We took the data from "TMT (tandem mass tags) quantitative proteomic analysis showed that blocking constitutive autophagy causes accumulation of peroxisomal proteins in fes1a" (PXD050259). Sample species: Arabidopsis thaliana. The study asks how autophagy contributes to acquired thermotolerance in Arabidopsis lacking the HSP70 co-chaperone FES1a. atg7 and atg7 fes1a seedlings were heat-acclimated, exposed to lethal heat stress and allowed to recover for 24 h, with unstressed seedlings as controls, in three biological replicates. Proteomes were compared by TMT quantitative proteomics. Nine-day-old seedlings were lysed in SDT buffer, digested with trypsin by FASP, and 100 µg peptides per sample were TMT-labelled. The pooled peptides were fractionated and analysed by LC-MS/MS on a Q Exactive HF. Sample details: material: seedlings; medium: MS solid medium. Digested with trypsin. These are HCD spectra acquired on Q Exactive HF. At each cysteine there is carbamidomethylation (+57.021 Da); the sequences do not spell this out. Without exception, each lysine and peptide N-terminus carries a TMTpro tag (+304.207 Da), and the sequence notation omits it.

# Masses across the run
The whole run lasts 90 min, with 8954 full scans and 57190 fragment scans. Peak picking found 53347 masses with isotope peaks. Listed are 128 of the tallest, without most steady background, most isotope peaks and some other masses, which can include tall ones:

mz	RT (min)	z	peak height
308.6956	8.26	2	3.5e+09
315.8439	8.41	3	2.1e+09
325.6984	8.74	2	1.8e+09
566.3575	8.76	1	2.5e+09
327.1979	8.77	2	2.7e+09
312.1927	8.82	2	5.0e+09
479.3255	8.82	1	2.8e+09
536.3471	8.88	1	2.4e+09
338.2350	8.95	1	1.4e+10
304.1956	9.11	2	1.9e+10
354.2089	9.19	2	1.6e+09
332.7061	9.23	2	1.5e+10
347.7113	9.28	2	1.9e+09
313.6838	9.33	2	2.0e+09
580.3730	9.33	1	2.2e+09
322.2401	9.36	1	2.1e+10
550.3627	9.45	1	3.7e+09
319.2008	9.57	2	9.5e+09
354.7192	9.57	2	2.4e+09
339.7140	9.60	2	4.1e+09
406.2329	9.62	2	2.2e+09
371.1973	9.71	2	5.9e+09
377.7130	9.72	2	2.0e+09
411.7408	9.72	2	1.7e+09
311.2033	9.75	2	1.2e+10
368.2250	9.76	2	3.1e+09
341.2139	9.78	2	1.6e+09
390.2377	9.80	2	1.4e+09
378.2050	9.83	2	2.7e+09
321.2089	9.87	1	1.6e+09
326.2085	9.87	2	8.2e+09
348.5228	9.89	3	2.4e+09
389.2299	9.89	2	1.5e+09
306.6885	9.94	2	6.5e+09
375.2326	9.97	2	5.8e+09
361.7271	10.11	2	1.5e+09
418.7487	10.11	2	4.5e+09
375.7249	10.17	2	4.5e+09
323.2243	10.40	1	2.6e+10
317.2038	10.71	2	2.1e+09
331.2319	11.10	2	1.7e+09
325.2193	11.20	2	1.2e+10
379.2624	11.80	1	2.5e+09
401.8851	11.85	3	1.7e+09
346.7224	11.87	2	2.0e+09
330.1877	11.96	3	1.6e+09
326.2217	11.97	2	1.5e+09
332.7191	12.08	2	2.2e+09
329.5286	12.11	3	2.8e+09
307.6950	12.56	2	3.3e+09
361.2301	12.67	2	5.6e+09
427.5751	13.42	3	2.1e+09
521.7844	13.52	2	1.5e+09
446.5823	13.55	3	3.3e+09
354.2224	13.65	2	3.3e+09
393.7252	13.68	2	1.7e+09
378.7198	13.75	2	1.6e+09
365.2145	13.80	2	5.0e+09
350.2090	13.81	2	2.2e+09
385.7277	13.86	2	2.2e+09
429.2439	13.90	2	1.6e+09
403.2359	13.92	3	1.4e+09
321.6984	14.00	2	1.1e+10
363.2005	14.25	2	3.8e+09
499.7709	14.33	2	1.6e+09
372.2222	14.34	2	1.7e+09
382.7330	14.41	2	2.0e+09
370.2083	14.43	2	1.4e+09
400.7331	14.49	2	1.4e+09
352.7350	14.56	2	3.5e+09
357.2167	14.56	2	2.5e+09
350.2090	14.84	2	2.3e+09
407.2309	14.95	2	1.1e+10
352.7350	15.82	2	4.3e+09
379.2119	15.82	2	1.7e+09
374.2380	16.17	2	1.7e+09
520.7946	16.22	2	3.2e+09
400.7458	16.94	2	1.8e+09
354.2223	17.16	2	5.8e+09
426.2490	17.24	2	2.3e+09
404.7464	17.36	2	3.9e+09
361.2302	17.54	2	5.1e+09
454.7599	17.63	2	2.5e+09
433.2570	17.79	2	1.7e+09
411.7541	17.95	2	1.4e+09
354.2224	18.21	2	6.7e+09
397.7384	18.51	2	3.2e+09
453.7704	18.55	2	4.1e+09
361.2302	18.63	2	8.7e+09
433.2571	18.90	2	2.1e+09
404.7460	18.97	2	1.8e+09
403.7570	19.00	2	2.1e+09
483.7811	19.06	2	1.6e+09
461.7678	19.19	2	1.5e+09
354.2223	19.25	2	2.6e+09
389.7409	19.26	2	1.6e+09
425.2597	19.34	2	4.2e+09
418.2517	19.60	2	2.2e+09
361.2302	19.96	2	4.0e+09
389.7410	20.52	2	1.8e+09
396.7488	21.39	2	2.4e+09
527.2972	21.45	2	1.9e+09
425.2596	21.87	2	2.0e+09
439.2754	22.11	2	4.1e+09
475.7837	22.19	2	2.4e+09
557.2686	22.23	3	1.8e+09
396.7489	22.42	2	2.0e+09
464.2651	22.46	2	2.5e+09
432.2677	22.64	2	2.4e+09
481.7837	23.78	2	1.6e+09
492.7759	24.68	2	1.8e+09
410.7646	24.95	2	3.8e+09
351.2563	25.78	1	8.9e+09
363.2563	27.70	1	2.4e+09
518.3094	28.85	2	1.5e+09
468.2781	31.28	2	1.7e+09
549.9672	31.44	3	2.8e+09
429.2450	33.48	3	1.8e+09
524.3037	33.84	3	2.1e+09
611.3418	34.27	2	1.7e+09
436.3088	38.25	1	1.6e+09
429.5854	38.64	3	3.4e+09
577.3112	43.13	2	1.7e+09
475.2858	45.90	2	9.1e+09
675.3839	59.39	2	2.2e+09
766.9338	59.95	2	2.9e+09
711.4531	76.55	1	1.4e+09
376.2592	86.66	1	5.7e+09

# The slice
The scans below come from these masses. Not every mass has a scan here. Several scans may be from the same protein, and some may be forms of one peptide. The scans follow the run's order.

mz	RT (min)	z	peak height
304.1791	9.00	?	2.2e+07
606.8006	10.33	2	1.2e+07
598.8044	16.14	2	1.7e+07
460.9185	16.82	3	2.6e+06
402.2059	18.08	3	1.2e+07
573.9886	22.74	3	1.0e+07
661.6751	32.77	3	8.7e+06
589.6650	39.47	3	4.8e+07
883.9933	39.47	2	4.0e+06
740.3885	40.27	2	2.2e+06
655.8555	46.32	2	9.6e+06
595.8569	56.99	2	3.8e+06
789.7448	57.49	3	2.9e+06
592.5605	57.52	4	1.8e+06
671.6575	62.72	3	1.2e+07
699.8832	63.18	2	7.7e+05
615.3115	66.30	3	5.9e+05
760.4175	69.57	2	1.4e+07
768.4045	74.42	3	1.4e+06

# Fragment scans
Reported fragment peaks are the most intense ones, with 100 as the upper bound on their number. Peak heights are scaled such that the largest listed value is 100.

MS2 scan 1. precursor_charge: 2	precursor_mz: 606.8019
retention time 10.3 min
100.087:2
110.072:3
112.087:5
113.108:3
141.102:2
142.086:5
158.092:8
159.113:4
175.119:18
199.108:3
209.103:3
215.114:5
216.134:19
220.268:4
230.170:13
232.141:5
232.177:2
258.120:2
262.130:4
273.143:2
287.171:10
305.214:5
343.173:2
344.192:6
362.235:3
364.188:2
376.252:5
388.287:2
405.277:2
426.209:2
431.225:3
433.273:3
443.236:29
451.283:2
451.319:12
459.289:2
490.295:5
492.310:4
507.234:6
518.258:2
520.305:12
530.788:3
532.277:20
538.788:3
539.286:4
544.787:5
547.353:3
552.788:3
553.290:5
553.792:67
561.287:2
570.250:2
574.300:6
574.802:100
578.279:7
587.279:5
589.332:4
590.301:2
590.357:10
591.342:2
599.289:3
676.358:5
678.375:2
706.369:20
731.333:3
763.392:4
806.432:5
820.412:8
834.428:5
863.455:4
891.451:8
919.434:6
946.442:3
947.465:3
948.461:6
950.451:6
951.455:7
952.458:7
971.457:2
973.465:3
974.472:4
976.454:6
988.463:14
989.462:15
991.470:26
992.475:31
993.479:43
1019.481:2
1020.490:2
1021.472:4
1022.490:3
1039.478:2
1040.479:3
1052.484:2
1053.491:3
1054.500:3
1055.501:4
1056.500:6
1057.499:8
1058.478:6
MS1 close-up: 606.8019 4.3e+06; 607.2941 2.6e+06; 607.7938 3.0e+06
Possible sequences:
#1 GQTDQM[Oxidation]GR	probable
Assignments: 574.80 is precursor-CH4SO(2+); 443.24 is y4-CH4SO; 706.37 is b4; 175.12 is y1; 158.09 is y1-NH3; 507.23 is y4; 834.43 is b5; 490.30 is b2; 305.21 is whole tag; 232.14 is y2; 112.09 is imm(R-NH3); 806.43 is a5; 215.11 is y2-NH3; 362.24 is b1; 678.38 is a4; 591.34 is b3

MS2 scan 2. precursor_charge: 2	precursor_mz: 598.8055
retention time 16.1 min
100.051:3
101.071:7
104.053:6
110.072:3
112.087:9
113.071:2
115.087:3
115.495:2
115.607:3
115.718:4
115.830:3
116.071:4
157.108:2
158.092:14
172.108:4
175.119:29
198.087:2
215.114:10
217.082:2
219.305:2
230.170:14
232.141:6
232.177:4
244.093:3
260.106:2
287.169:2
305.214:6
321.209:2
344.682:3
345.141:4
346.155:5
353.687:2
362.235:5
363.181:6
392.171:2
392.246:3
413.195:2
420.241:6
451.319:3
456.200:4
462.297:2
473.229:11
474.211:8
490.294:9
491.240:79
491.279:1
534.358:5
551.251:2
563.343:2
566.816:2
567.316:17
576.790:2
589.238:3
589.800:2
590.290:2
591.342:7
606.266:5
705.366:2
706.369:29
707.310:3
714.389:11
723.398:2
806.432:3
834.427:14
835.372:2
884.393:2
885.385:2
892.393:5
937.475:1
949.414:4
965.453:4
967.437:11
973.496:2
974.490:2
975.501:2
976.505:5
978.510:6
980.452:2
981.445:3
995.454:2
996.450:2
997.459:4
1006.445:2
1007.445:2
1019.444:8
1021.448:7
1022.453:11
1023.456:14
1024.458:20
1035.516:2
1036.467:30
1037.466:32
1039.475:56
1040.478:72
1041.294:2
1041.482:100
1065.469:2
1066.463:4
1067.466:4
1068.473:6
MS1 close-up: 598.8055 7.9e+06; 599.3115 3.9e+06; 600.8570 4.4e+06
Relative to scan 1, this peptide measures about 15.99 Da lighter. The peaks in common include that scan's b1, b2, b3, b4, b5, y1 and y2. Moved by the same mass: that scan's y4 to 491.24.
Possible sequences:
#1 GQTDQMGR	secure
Assignments: 491.24 is y4; 175.12 is y1; 706.37 is b4; 834.43 is b5; 158.09 is y1-NH3; 473.23 is y4-H2O; 215.11 is y2-NH3; 112.09 is imm(R-NH3); 490.29 is b2; 474.21 is y4-NH3; 101.07 is imm(Q); 591.34 is b3; 232.14 is y2; 305.21 is whole tag; 104.05 is imm(M); 363.18 is y3; 346.16 is y3-NH3; 362.24 is b1; 606.27 is y5; 345.14 is internal QTD; 589.24 is y5-NH3; 707.31 is y6; 806.43 is a5; 157.11 is y1-H2O; 589.80 is precursor-H2O(2+); 835.37 is y7; 590.29 is precursor-NH3(2+); 563.34 is a3; 462.30 is a2

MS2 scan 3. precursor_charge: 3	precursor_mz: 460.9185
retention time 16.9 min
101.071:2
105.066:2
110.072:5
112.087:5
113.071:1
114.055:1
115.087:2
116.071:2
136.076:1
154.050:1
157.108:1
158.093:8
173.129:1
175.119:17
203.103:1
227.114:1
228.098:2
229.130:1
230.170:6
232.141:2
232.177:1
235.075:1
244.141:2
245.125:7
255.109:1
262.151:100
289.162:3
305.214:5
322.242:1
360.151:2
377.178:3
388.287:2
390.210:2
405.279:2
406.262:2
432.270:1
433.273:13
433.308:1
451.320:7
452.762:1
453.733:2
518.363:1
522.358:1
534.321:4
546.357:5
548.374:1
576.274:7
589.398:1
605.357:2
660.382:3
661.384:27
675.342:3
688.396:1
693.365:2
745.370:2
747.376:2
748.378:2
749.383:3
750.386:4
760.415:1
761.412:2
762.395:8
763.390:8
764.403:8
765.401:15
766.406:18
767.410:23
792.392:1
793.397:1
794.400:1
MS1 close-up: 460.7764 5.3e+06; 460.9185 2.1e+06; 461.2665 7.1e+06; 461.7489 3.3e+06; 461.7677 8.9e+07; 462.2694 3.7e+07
Possible sequences:
#1 TQATVGESQR	probable
Assignments: 175.12 is y1; 158.09 is y1-NH3; 576.27 is y5; 305.21 is whole tag; 112.09 is imm(R-NH3); 534.32 is b2; 675.34 is y6; 406.26 is b1; 605.36 is b3; 390.21 is y3; 101.07 is imm(Q); 688.40 is b4-H2O; 157.11 is y1-H2O

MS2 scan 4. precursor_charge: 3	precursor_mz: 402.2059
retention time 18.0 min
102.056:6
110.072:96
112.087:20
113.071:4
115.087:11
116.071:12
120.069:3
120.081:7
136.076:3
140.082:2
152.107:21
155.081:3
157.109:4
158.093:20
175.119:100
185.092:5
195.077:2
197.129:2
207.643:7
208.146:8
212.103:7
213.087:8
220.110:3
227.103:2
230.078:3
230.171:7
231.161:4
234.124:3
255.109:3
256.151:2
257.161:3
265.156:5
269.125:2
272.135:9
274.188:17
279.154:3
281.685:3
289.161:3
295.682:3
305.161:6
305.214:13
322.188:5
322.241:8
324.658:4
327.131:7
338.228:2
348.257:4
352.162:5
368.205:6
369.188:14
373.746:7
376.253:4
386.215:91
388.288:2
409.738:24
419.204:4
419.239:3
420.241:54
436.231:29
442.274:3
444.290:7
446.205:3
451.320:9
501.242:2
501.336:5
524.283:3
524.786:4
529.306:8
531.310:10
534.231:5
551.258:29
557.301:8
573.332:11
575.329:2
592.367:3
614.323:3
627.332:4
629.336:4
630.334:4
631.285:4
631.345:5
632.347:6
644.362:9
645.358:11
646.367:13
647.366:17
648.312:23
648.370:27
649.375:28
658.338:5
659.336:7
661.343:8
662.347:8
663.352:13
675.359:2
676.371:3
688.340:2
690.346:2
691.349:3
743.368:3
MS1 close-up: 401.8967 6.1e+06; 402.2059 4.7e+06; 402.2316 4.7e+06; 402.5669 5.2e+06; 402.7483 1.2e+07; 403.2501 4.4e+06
Possible sequences:
#1 DHPDNFR	secure
Assignments: 175.12 is y1; 110.07 is imm(H); 420.24 is b1; 551.26 is y4; 436.23 is y3; 648.31 is y5; 112.09 is imm(R-NH3); 158.09 is y1-NH3; 305.21 is whole tag; 557.30 is b2; 529.31 is a2; 120.08 is imm(F); 327.13 is internal PDN; 305.16 is y2-NH3; 322.19 is y2; 534.23 is y4-NH3; 419.20 is y3-NH3; 324.66 is y5(2+); 631.29 is y5-NH3; 157.11 is y1-H2O; 279.15 is b2(2+)
Likely co-fragmented peptide: RELDPNR, 3+, precursor 401.90. Ions: 289.16 is y2; 386.22 is y3; 501.24 is y4; 614.32 is y5; 743.37 is y6

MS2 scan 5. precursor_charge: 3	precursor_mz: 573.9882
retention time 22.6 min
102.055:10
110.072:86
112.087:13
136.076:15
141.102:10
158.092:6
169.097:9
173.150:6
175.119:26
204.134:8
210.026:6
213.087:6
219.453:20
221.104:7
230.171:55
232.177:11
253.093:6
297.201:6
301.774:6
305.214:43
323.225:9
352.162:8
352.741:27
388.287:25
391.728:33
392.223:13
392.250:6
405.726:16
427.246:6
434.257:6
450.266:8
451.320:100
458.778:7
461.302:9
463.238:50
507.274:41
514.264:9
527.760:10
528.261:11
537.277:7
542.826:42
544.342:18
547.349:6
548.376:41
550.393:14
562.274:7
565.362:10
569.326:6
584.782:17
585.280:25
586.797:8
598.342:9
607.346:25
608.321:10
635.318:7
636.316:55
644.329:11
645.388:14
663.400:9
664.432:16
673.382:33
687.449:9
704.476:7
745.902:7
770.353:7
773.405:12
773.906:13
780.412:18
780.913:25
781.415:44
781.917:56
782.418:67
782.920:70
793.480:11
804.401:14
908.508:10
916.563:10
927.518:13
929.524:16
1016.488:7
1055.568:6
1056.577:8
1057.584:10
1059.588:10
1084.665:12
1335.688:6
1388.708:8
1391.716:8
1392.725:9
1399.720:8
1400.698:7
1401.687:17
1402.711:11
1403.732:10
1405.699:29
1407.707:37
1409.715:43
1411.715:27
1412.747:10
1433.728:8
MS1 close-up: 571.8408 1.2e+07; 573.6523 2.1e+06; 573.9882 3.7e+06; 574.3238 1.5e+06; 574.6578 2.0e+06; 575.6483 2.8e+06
Possible sequences:
#1 SDEPAPDRPK	secure
Assignments: 451.32 is y1; 636.32 is b3; 305.21 is whole tag; 542.83 is y7(2+); 548.38 is y2; 507.27 is b2; 352.74 is y3(2+); 607.35 is y8(2+); 804.40 is b5; 112.09 is imm(R-NH3); 102.06 is imm(E); 916.56 is y5; 608.32 is a3; 687.45 is y3-NH3; 598.34 is y8-H2O(2+); 450.27 is y5-NH3(2+); 586.80 is b8(2+); 704.48 is y3; 537.28 is internal PAPDR; 458.78 is y5(2+); 635.32 is b9(2+); 1016.49 is b7; 392.25 is b1

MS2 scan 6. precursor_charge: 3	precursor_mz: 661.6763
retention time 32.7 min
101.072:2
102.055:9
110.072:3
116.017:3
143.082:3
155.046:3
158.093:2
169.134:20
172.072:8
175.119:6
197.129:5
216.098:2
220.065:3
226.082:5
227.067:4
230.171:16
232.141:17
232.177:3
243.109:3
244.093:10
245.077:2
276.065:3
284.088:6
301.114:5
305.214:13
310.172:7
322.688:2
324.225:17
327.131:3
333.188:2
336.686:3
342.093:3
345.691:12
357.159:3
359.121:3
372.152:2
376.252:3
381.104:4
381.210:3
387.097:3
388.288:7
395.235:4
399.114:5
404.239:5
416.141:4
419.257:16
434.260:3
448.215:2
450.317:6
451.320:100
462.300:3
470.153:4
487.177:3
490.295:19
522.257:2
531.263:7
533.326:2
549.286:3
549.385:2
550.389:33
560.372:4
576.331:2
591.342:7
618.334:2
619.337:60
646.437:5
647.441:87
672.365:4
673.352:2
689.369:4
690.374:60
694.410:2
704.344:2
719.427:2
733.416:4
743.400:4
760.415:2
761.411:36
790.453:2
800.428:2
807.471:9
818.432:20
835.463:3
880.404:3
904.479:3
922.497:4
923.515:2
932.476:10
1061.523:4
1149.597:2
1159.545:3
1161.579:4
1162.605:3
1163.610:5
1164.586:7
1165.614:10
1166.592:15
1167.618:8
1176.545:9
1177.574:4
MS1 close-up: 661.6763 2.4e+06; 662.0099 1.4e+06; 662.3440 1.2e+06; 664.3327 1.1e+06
Possible sequences:
#1 NAEAAGNEDCPVK	secure
Assignments: 451.32 is y1; 647.44 is y3; 619.34 is b3; 690.37 is b4; 761.41 is b5; 550.39 is y2; 169.13 is internal PV-CO; 818.43 is b6; 490.30 is b2; 324.23 is y3(2+); 419.26 is b1; 305.21 is whole tag; 244.09 is internal NE; 932.48 is b7; 807.47 is y4; 1176.55 is b9; 102.06 is imm(E); 172.07 is internal GN; 591.34 is a3; 226.08 is internal NE-H2O; 301.11 is internal GNE; 404.24 is y4(2+); 197.13 is internal PV; 227.07 is internal ED-H2O; 733.42 is a5; 416.14 is internal GNED; 672.37 is b4-H2O; 743.40 is b5-H2O; 1061.52 is b8; 922.50 is y5; 359.12 is internal NED; 243.11 is internal AGN; 357.16 is internal CPV; 462.30 is a2; 143.08 is internal AA; 904.48 is a7; 276.07 is internal DC; 216.10 is internal NE-CO; 372.15 is internal AGNE; 673.35 is b4-NH3; 800.43 is b6-H2O; 522.26 is y12(3+); 245.08 is internal ED; 790.45 is y4-NH3

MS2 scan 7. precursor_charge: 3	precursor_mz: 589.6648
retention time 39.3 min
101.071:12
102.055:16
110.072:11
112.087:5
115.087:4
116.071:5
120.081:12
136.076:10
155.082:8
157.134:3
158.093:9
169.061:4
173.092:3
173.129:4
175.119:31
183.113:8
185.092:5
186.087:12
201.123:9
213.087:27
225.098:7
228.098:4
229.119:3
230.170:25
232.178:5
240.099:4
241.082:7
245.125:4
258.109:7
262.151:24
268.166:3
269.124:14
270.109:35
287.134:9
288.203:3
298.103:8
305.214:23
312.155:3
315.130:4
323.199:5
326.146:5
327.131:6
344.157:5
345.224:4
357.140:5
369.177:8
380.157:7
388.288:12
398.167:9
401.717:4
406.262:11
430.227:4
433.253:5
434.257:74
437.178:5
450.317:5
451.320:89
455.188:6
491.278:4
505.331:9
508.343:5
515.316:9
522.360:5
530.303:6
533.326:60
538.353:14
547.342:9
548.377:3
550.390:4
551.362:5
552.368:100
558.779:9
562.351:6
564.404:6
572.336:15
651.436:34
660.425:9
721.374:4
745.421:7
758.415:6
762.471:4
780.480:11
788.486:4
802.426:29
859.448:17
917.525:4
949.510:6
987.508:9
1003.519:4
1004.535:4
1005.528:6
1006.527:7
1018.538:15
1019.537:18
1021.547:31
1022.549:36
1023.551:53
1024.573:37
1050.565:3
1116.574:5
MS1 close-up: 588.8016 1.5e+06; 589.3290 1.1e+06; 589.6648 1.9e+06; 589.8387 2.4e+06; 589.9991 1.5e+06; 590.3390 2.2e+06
Possible sequences:
#1 EVGPDGQEVTK	secure
Assignments: 552.37 is y2; 451.32 is y1; 434.26 is b1; 533.33 is b2; 270.11 is internal GPD; 651.44 is y3; 802.43 is b5; 305.21 is whole tag; 859.45 is b6; 102.06 is imm(E); 572.34 is b3-H2O; 101.07 is imm(Q); 780.48 is y4; 406.26 is a1; 987.51 is b7; 505.33 is a2; 515.32 is b2-H2O; 398.17 is internal PDGQ; 369.18 is internal VGPD; 562.35 is a3; 327.13 is internal GPDG; 762.47 is y4-H2O; 315.13 is internal GQE

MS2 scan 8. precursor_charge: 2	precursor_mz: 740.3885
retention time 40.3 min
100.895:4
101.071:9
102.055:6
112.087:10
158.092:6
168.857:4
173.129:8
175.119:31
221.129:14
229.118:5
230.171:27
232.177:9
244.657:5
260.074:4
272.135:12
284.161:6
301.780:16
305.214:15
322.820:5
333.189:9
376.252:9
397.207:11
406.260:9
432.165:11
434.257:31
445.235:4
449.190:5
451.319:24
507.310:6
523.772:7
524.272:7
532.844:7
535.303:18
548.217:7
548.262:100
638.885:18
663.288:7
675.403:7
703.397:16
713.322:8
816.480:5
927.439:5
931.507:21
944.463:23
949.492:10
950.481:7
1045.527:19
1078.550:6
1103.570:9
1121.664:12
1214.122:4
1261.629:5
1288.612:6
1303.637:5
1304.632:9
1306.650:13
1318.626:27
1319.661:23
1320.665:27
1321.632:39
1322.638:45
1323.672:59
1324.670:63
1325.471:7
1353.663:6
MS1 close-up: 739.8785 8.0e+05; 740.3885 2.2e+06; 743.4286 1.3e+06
Possible sequences:
#1 ETPAIDVCNR with an M+1 precursor	secure
Assignments: 548.26 is y4; 175.12 is y1; 434.26 is b1; 944.46 is y8; 931.51 is b6; 535.30 is b2; 703.40 is b4; 305.21 is whole tag; 272.14 is y2-NH3; 397.21 is internal PAID; 432.17 is y3-NH3; 112.09 is imm(R-NH3); 406.26 is a1; 675.40 is a4; 663.29 is y5; 507.31 is a2; 102.06 is imm(E); 158.09 is y1-NH3; 927.44 is y8-NH3; 816.48 is b5; 449.19 is y3

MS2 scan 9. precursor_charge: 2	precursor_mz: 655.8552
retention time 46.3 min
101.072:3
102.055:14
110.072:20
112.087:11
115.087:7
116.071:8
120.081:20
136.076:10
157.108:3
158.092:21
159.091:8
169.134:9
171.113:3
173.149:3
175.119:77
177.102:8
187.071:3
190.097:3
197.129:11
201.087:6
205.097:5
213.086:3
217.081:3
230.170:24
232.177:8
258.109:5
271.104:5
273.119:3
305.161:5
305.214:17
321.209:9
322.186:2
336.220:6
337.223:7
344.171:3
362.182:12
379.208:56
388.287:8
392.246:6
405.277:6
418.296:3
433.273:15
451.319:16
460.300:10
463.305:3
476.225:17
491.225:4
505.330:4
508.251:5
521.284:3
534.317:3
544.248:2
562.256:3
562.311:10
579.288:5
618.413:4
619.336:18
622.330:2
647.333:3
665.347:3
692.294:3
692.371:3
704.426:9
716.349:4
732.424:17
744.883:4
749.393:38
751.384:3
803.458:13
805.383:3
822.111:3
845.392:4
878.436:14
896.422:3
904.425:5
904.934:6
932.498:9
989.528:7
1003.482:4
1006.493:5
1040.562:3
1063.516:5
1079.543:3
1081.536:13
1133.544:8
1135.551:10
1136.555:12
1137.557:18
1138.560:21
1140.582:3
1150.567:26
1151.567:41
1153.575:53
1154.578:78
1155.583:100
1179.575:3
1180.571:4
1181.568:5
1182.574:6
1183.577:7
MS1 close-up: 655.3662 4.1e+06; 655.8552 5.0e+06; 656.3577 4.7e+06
Possible sequences:
#1 QEGLAEGFR	secure
Assignments: 175.12 is y1; 379.21 is y3; 749.39 is y7; 158.09 is y1-NH3; 120.08 is imm(F); 619.34 is b3; 305.21 is whole tag; 732.42 is b4; 433.27 is b1; 878.44 is y8; 102.06 is imm(E); 803.46 is b5; 362.18 is y3-NH3; 112.09 is imm(R-NH3); 562.31 is b2; 932.50 is b6; 704.43 is a4; 989.53 is b7; 405.28 is a1; 579.29 is y5; 305.16 is y2-NH3; 258.11 is internal AEG; 508.25 is y4; 491.23 is y4-NH3; 101.07 is imm(Q); 534.32 is a2; 157.11 is y1-H2O; 562.26 is y5-NH3; 692.37 is y6; 322.19 is y2

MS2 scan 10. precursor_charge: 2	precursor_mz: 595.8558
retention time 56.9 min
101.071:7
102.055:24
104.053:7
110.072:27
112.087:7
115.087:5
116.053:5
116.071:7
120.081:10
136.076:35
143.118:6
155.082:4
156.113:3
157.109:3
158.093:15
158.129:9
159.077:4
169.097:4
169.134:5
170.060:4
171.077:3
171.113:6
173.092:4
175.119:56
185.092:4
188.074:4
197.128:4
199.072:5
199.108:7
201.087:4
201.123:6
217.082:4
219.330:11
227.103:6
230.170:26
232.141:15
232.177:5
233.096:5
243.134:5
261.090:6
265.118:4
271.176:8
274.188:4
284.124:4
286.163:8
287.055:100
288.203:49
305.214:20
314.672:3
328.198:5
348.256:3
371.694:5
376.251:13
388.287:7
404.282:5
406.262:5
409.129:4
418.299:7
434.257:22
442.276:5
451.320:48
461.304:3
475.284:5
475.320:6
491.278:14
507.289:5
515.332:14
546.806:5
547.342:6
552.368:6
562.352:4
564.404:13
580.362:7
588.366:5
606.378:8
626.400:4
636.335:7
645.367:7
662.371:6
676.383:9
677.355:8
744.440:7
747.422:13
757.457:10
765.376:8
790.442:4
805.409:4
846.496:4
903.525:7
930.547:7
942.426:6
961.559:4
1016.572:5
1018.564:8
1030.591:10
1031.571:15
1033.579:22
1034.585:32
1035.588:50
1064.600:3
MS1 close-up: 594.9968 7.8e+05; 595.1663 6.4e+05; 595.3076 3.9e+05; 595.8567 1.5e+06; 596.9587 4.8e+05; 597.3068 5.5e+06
Possible sequences:
#1 ELEAVGLR	secure
Assignments: 175.12 is y1; 288.20 is y2; 102.06 is imm(E); 434.26 is b1; 305.21 is whole tag; 158.09 is y1-NH3; 515.33 is y5; 747.42 is b4; 757.46 is y7; 676.38 is b3; 271.18 is y2-NH3; 112.09 is imm(R-NH3); 547.34 is b2; 406.26 is a1; 328.20 is y3-NH3; 846.50 is b5; 157.11 is y1-H2O

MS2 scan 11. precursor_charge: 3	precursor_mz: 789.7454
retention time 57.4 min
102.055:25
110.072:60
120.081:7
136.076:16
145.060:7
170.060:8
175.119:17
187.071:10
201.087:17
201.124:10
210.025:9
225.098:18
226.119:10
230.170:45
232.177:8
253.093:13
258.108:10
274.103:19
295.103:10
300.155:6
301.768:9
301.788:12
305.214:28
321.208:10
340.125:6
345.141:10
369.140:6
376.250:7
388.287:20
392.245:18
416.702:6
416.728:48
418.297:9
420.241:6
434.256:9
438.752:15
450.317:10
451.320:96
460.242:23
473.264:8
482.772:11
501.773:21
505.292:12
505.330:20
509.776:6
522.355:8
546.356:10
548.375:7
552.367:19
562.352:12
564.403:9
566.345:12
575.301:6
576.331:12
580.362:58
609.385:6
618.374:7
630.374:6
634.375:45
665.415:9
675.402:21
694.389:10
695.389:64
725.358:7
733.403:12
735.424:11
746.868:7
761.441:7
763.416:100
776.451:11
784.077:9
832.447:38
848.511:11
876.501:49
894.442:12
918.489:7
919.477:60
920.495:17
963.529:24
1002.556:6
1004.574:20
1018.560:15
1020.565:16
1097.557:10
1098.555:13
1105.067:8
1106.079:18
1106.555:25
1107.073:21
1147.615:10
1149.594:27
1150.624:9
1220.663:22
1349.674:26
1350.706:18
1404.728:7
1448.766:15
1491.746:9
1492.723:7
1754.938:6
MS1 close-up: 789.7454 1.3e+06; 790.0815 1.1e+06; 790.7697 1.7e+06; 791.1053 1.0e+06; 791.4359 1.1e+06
Possible sequences:
#1 SLEELSGEAEVSHDEK	secure
Assignments: 763.42 is b4; 451.32 is y1; 695.39 is y3; 919.48 is y5; 110.07 is imm(H); 580.36 is y2; 876.50 is b5; 416.73 is y4(2+); 634.38 is b3; 832.45 is y4; 305.21 is whole tag; 1149.59 is b8; 1349.67 is b10; 102.06 is imm(E); 963.53 is b6; 460.24 is y5(2+); 505.33 is b2; 274.10 is internal SGE; 392.25 is b1; 225.10 is internal SH; 201.09 is internal EA; 1020.57 is b7; 1018.56 is y6; 253.09 is internal HD; 894.44 is b14(2+); 562.35 is y2-H2O; 735.42 is a4; 187.07 is internal GE; 258.11 is internal GEA; 201.12 is internal LS; 345.14 is internal SGEA; 784.08 is precursor-NH3(3+); 145.06 is internal SG; 340.13 is internal SHD; 300.16 is internal AEV; 1002.56 is b7-H2O; 509.78 is y6(2+)

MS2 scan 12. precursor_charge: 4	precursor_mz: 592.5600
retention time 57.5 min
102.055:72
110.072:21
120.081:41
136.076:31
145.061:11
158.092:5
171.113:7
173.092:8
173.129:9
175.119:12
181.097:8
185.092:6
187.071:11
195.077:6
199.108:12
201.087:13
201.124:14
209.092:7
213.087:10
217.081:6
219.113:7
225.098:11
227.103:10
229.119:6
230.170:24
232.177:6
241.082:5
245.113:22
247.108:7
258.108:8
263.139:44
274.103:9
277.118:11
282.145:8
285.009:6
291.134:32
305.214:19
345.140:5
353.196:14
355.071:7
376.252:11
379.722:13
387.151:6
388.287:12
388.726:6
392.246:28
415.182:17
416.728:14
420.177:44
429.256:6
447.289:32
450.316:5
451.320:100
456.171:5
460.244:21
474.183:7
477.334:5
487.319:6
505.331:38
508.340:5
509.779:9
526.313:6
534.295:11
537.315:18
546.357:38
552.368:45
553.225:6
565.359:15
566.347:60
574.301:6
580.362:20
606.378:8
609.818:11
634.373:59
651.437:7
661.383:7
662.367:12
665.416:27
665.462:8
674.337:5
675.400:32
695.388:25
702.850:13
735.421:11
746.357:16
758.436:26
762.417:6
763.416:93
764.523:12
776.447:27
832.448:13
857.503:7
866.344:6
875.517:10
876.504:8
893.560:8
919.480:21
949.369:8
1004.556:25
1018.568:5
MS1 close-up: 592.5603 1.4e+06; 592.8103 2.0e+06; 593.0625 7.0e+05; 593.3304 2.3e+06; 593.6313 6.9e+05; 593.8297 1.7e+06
The same neutral mass as scan 11, in a different charge state and at about the same time. Shared peaks include scan 11's y1, y2, y3, y4, y4(2+), y5, y5(2+) and y6(2+).
Possible sequences:
#1 SLEELSGEAEVSHDEK	secure
Assignments: 451.32 is y1; 763.42 is b4; 102.06 is imm(E); 634.37 is b3; 505.33 is b2; 392.25 is b1; 695.39 is y3; 919.48 is y5; 110.07 is imm(H); 460.24 is y5(2+); 580.36 is y2; 305.21 is whole tag; 416.73 is y4(2+); 702.85 is y10(2+); 832.45 is y4; 609.82 is y8(2+); 735.42 is a4; 509.78 is y6(2+); 274.10 is internal SGE; 258.11 is internal GEA; 606.38 is a3; 876.50 is b5; 387.15 is internal GEAE; 574.30 is y7(2+); 487.32 is b2-H2O; 477.33 is a2; 674.34 is y9(2+); 345.14 is internal SGEA

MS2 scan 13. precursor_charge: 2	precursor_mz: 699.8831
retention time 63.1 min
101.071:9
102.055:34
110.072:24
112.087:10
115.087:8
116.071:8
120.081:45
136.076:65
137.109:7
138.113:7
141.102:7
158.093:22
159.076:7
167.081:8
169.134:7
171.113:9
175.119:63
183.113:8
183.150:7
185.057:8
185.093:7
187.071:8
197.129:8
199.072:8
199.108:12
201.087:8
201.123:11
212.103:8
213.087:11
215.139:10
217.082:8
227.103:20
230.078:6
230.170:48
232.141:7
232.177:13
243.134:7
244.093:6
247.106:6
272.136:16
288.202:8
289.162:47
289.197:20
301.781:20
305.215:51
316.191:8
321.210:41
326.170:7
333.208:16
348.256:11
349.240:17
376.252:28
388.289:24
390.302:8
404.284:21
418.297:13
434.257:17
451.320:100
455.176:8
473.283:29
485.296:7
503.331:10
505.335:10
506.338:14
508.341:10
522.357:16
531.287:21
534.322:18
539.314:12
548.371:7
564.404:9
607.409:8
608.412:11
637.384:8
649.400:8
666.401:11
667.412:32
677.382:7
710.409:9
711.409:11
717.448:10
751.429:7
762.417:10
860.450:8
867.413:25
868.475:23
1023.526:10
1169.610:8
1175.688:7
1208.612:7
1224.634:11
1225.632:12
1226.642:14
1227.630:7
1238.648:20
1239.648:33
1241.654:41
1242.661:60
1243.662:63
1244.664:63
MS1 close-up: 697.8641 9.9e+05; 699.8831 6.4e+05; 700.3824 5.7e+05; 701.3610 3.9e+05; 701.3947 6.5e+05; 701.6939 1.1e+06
Possible sequences:
#1 AYLSELENR	secure
Assignments: 136.08 is imm(Y); 175.12 is y1; 305.22 is whole tag; 289.16 is y2; 102.06 is imm(E); 376.25 is b1; 868.48 is b5; 158.09 is y1-NH3; 531.29 is y4; 272.14 is y2-NH3; 1226.64 is b8 iso2; 539.31 is b2; 1225.63 is b8 iso1; 348.26 is a1; 1224.63 is b8; 112.09 is imm(R-NH3); 1023.53 is y8; 860.45 is y7

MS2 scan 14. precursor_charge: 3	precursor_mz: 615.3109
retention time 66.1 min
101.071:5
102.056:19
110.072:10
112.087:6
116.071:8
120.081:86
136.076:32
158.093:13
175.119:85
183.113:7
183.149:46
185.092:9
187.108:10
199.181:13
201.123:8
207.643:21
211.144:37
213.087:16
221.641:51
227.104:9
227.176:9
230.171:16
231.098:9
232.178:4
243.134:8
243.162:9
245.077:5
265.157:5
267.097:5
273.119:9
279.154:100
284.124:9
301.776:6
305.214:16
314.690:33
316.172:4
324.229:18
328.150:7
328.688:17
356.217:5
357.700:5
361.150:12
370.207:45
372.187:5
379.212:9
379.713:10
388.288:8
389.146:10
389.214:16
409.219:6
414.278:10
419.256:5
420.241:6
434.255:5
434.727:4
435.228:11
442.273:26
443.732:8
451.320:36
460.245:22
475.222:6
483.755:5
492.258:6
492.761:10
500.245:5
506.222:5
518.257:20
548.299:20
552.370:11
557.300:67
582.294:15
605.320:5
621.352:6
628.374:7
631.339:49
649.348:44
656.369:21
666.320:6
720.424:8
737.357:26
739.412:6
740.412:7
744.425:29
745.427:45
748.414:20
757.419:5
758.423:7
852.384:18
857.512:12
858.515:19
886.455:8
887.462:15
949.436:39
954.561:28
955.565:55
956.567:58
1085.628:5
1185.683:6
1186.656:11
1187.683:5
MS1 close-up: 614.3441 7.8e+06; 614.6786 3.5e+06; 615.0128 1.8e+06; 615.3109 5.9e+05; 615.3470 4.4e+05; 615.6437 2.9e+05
Possible sequences:
#1 GGETVFPDAQEFSR	secure
Assignments: 120.08 is imm(F); 175.12 is y1; 631.34 is b4-H2O; 649.35 is b4; 949.44 is y8; 737.36 is y6; 548.30 is b3; 748.41 is b5; 102.06 is imm(E); 852.38 is y7; 305.21 is whole tag; 158.09 is y1-NH3; 284.12 is internal PDA; 720.42 is a5; 112.09 is imm(R-NH3); 621.35 is a4; 475.22 is y8(2+); 409.22 is y3; 666.32 is y5; 419.26 is b2; 101.07 is imm(Q)
Likely co-fragmented peptide: HDVTEPLLIEVDR, 3+, precursor 614.01. Ions: 389.21 is y3; 518.26 is y4; 557.30 is b2; 656.37 is b3; 744.43 is y6; 757.42 is b4; 857.51 is y7; 886.46 is b5; 954.56 is y8

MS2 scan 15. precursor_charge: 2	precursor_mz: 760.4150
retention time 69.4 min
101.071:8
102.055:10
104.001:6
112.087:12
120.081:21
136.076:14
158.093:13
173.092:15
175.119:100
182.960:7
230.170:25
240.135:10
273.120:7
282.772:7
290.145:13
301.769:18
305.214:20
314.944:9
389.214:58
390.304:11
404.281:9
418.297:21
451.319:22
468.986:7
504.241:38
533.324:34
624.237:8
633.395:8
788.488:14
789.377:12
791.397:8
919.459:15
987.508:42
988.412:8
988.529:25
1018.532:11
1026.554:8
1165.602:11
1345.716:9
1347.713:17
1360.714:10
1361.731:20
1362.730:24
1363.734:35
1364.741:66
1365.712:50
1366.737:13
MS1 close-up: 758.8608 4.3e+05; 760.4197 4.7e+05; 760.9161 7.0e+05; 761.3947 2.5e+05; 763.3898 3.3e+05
Possible sequences:
#1 IDVVGIDDVDR	secure
Assignments: 175.12 is y1; 389.21 is y3; 987.51 is y9; 504.24 is y4; 533.32 is b2; 418.30 is b1; 305.21 is whole tag; 788.49 is b5; 290.15 is y2; 158.09 is y1-NH3; 112.09 is imm(R-NH3); 789.38 is y7; 390.30 is a1; 1345.72 is b10; 273.12 is y2-NH3

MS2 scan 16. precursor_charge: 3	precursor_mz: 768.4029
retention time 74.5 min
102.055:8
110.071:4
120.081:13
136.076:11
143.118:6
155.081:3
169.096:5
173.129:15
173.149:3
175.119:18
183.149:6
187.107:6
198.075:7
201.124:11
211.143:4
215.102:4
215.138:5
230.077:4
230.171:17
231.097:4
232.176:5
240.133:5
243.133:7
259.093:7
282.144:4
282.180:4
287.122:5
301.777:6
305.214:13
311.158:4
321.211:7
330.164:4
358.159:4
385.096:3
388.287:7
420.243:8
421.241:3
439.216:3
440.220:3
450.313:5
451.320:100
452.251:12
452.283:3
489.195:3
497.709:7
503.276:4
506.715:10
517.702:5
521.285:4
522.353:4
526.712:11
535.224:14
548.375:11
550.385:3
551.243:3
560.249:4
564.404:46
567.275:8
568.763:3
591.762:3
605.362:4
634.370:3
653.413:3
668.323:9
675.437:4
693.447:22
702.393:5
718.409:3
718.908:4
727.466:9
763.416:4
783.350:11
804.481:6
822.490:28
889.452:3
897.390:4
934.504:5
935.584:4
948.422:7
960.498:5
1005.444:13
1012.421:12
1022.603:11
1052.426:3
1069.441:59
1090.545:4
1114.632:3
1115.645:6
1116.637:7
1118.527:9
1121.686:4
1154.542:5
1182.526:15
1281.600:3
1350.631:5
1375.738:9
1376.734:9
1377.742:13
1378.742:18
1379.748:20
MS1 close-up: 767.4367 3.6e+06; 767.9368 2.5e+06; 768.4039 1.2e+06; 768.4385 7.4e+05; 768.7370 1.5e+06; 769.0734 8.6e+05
Possible sequences:
#1 M[Oxidation]DTDNDGIVSIEELK	secure
Assignments: 451.32 is y1; 1069.44 is b7; 564.40 is y2; 822.49 is y4; 693.45 is y3; 1182.53 is b8; 173.13 is internal SI-CO; 1005.44 is b7-CH4SO; 305.21 is whole tag; 452.25 is b1; 1012.42 is b6; 1022.60 is y6; 201.12 is internal SI; 783.35 is b4; 668.32 is b3; 1118.53 is b8-CH4SO; 567.28 is b2; 102.06 is imm(E); 259.09 is internal EE; 948.42 is b6-CH4SO; 243.13 is internal IE; 804.48 is y4-H2O; 187.11 is internal VS; 215.14 is internal IE-CO; 1350.63 is b10-H2O; 169.10 is internal VS-H2O; 230.08 is internal DN; 1121.69 is y7; 330.16 is internal SIE; 231.10 is internal EE-CO; 675.44 is y3-H2O; 935.58 is y5; 503.28 is b2-CH4SO; 897.39 is b5; 1052.43 is b7-NH3; 1281.60 is b9

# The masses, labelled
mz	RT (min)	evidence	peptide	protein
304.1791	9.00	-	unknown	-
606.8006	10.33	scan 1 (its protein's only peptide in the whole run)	GQTDQM[Oxidation]GR	NPSN12 (or a close relative) (rests on one peptide)
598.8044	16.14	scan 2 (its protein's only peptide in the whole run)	GQTDQMGR	NPSN12 (or a close relative) (rests on one peptide)
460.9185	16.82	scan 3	TQATVGESQR	HY5
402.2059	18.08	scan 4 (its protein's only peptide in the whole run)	DHPDNFR	RFNR2 (rests on one peptide)
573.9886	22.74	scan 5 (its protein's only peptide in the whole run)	SDEPAPDRPK	BRIX1-2 (rests on one peptide)
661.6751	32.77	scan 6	NAEAAGNEDCPVK	At2g40290
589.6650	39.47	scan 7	EVGPDGQEVTK	At2g40290
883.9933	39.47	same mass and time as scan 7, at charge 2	EVGPDGQEVTK	At2g40290
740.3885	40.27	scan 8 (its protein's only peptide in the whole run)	ETPAIDVCNR with an M+1 precursor	UGD1 (rests on one peptide)
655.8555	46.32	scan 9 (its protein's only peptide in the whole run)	QEGLAEGFR	HINT1 (rests on one peptide)
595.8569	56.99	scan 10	ELEAVGLR	DRG1 (or a close relative)
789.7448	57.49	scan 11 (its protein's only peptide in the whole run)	SLEELSGEAEVSHDEK	PHT1-1 (or a close relative) (rests on one peptide)
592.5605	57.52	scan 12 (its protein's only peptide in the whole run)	SLEELSGEAEVSHDEK	PHT1-1 (or a close relative) (rests on one peptide)
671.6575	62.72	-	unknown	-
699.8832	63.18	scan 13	AYLSELENR	HY5
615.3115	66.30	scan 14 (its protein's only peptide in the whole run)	GGETVFPDAQEFSR	P4H2 (rests on one peptide)
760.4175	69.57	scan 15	IDVVGIDDVDR	DRG1 (or a close relative)
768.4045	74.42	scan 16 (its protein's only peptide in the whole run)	M[Oxidation]DTDNDGIVSIEELK	CPK13 (rests on one peptide)

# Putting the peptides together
- Scans 3 and 13: 2 peptides of Transcription factor HY5 (HY5, O24646). These scans cover residues 69-78 and 111-119 of its 168 residues.
- Scans 6 and 7: 2 peptides of Eukaryotic translation initiation factor 2 subunit alpha homolog (At2g40290, Q9SIZ2). These scans cover residues 169-179 and 230-242 of its 344 residues.
- Scans 10 and 15: 2 peptides of Developmentally-regulated G-protein 1 (DRG1, Q9LQK0). These scans cover residues 162-169 and 248-258 of its 399 residues. Each could also come from a close relative.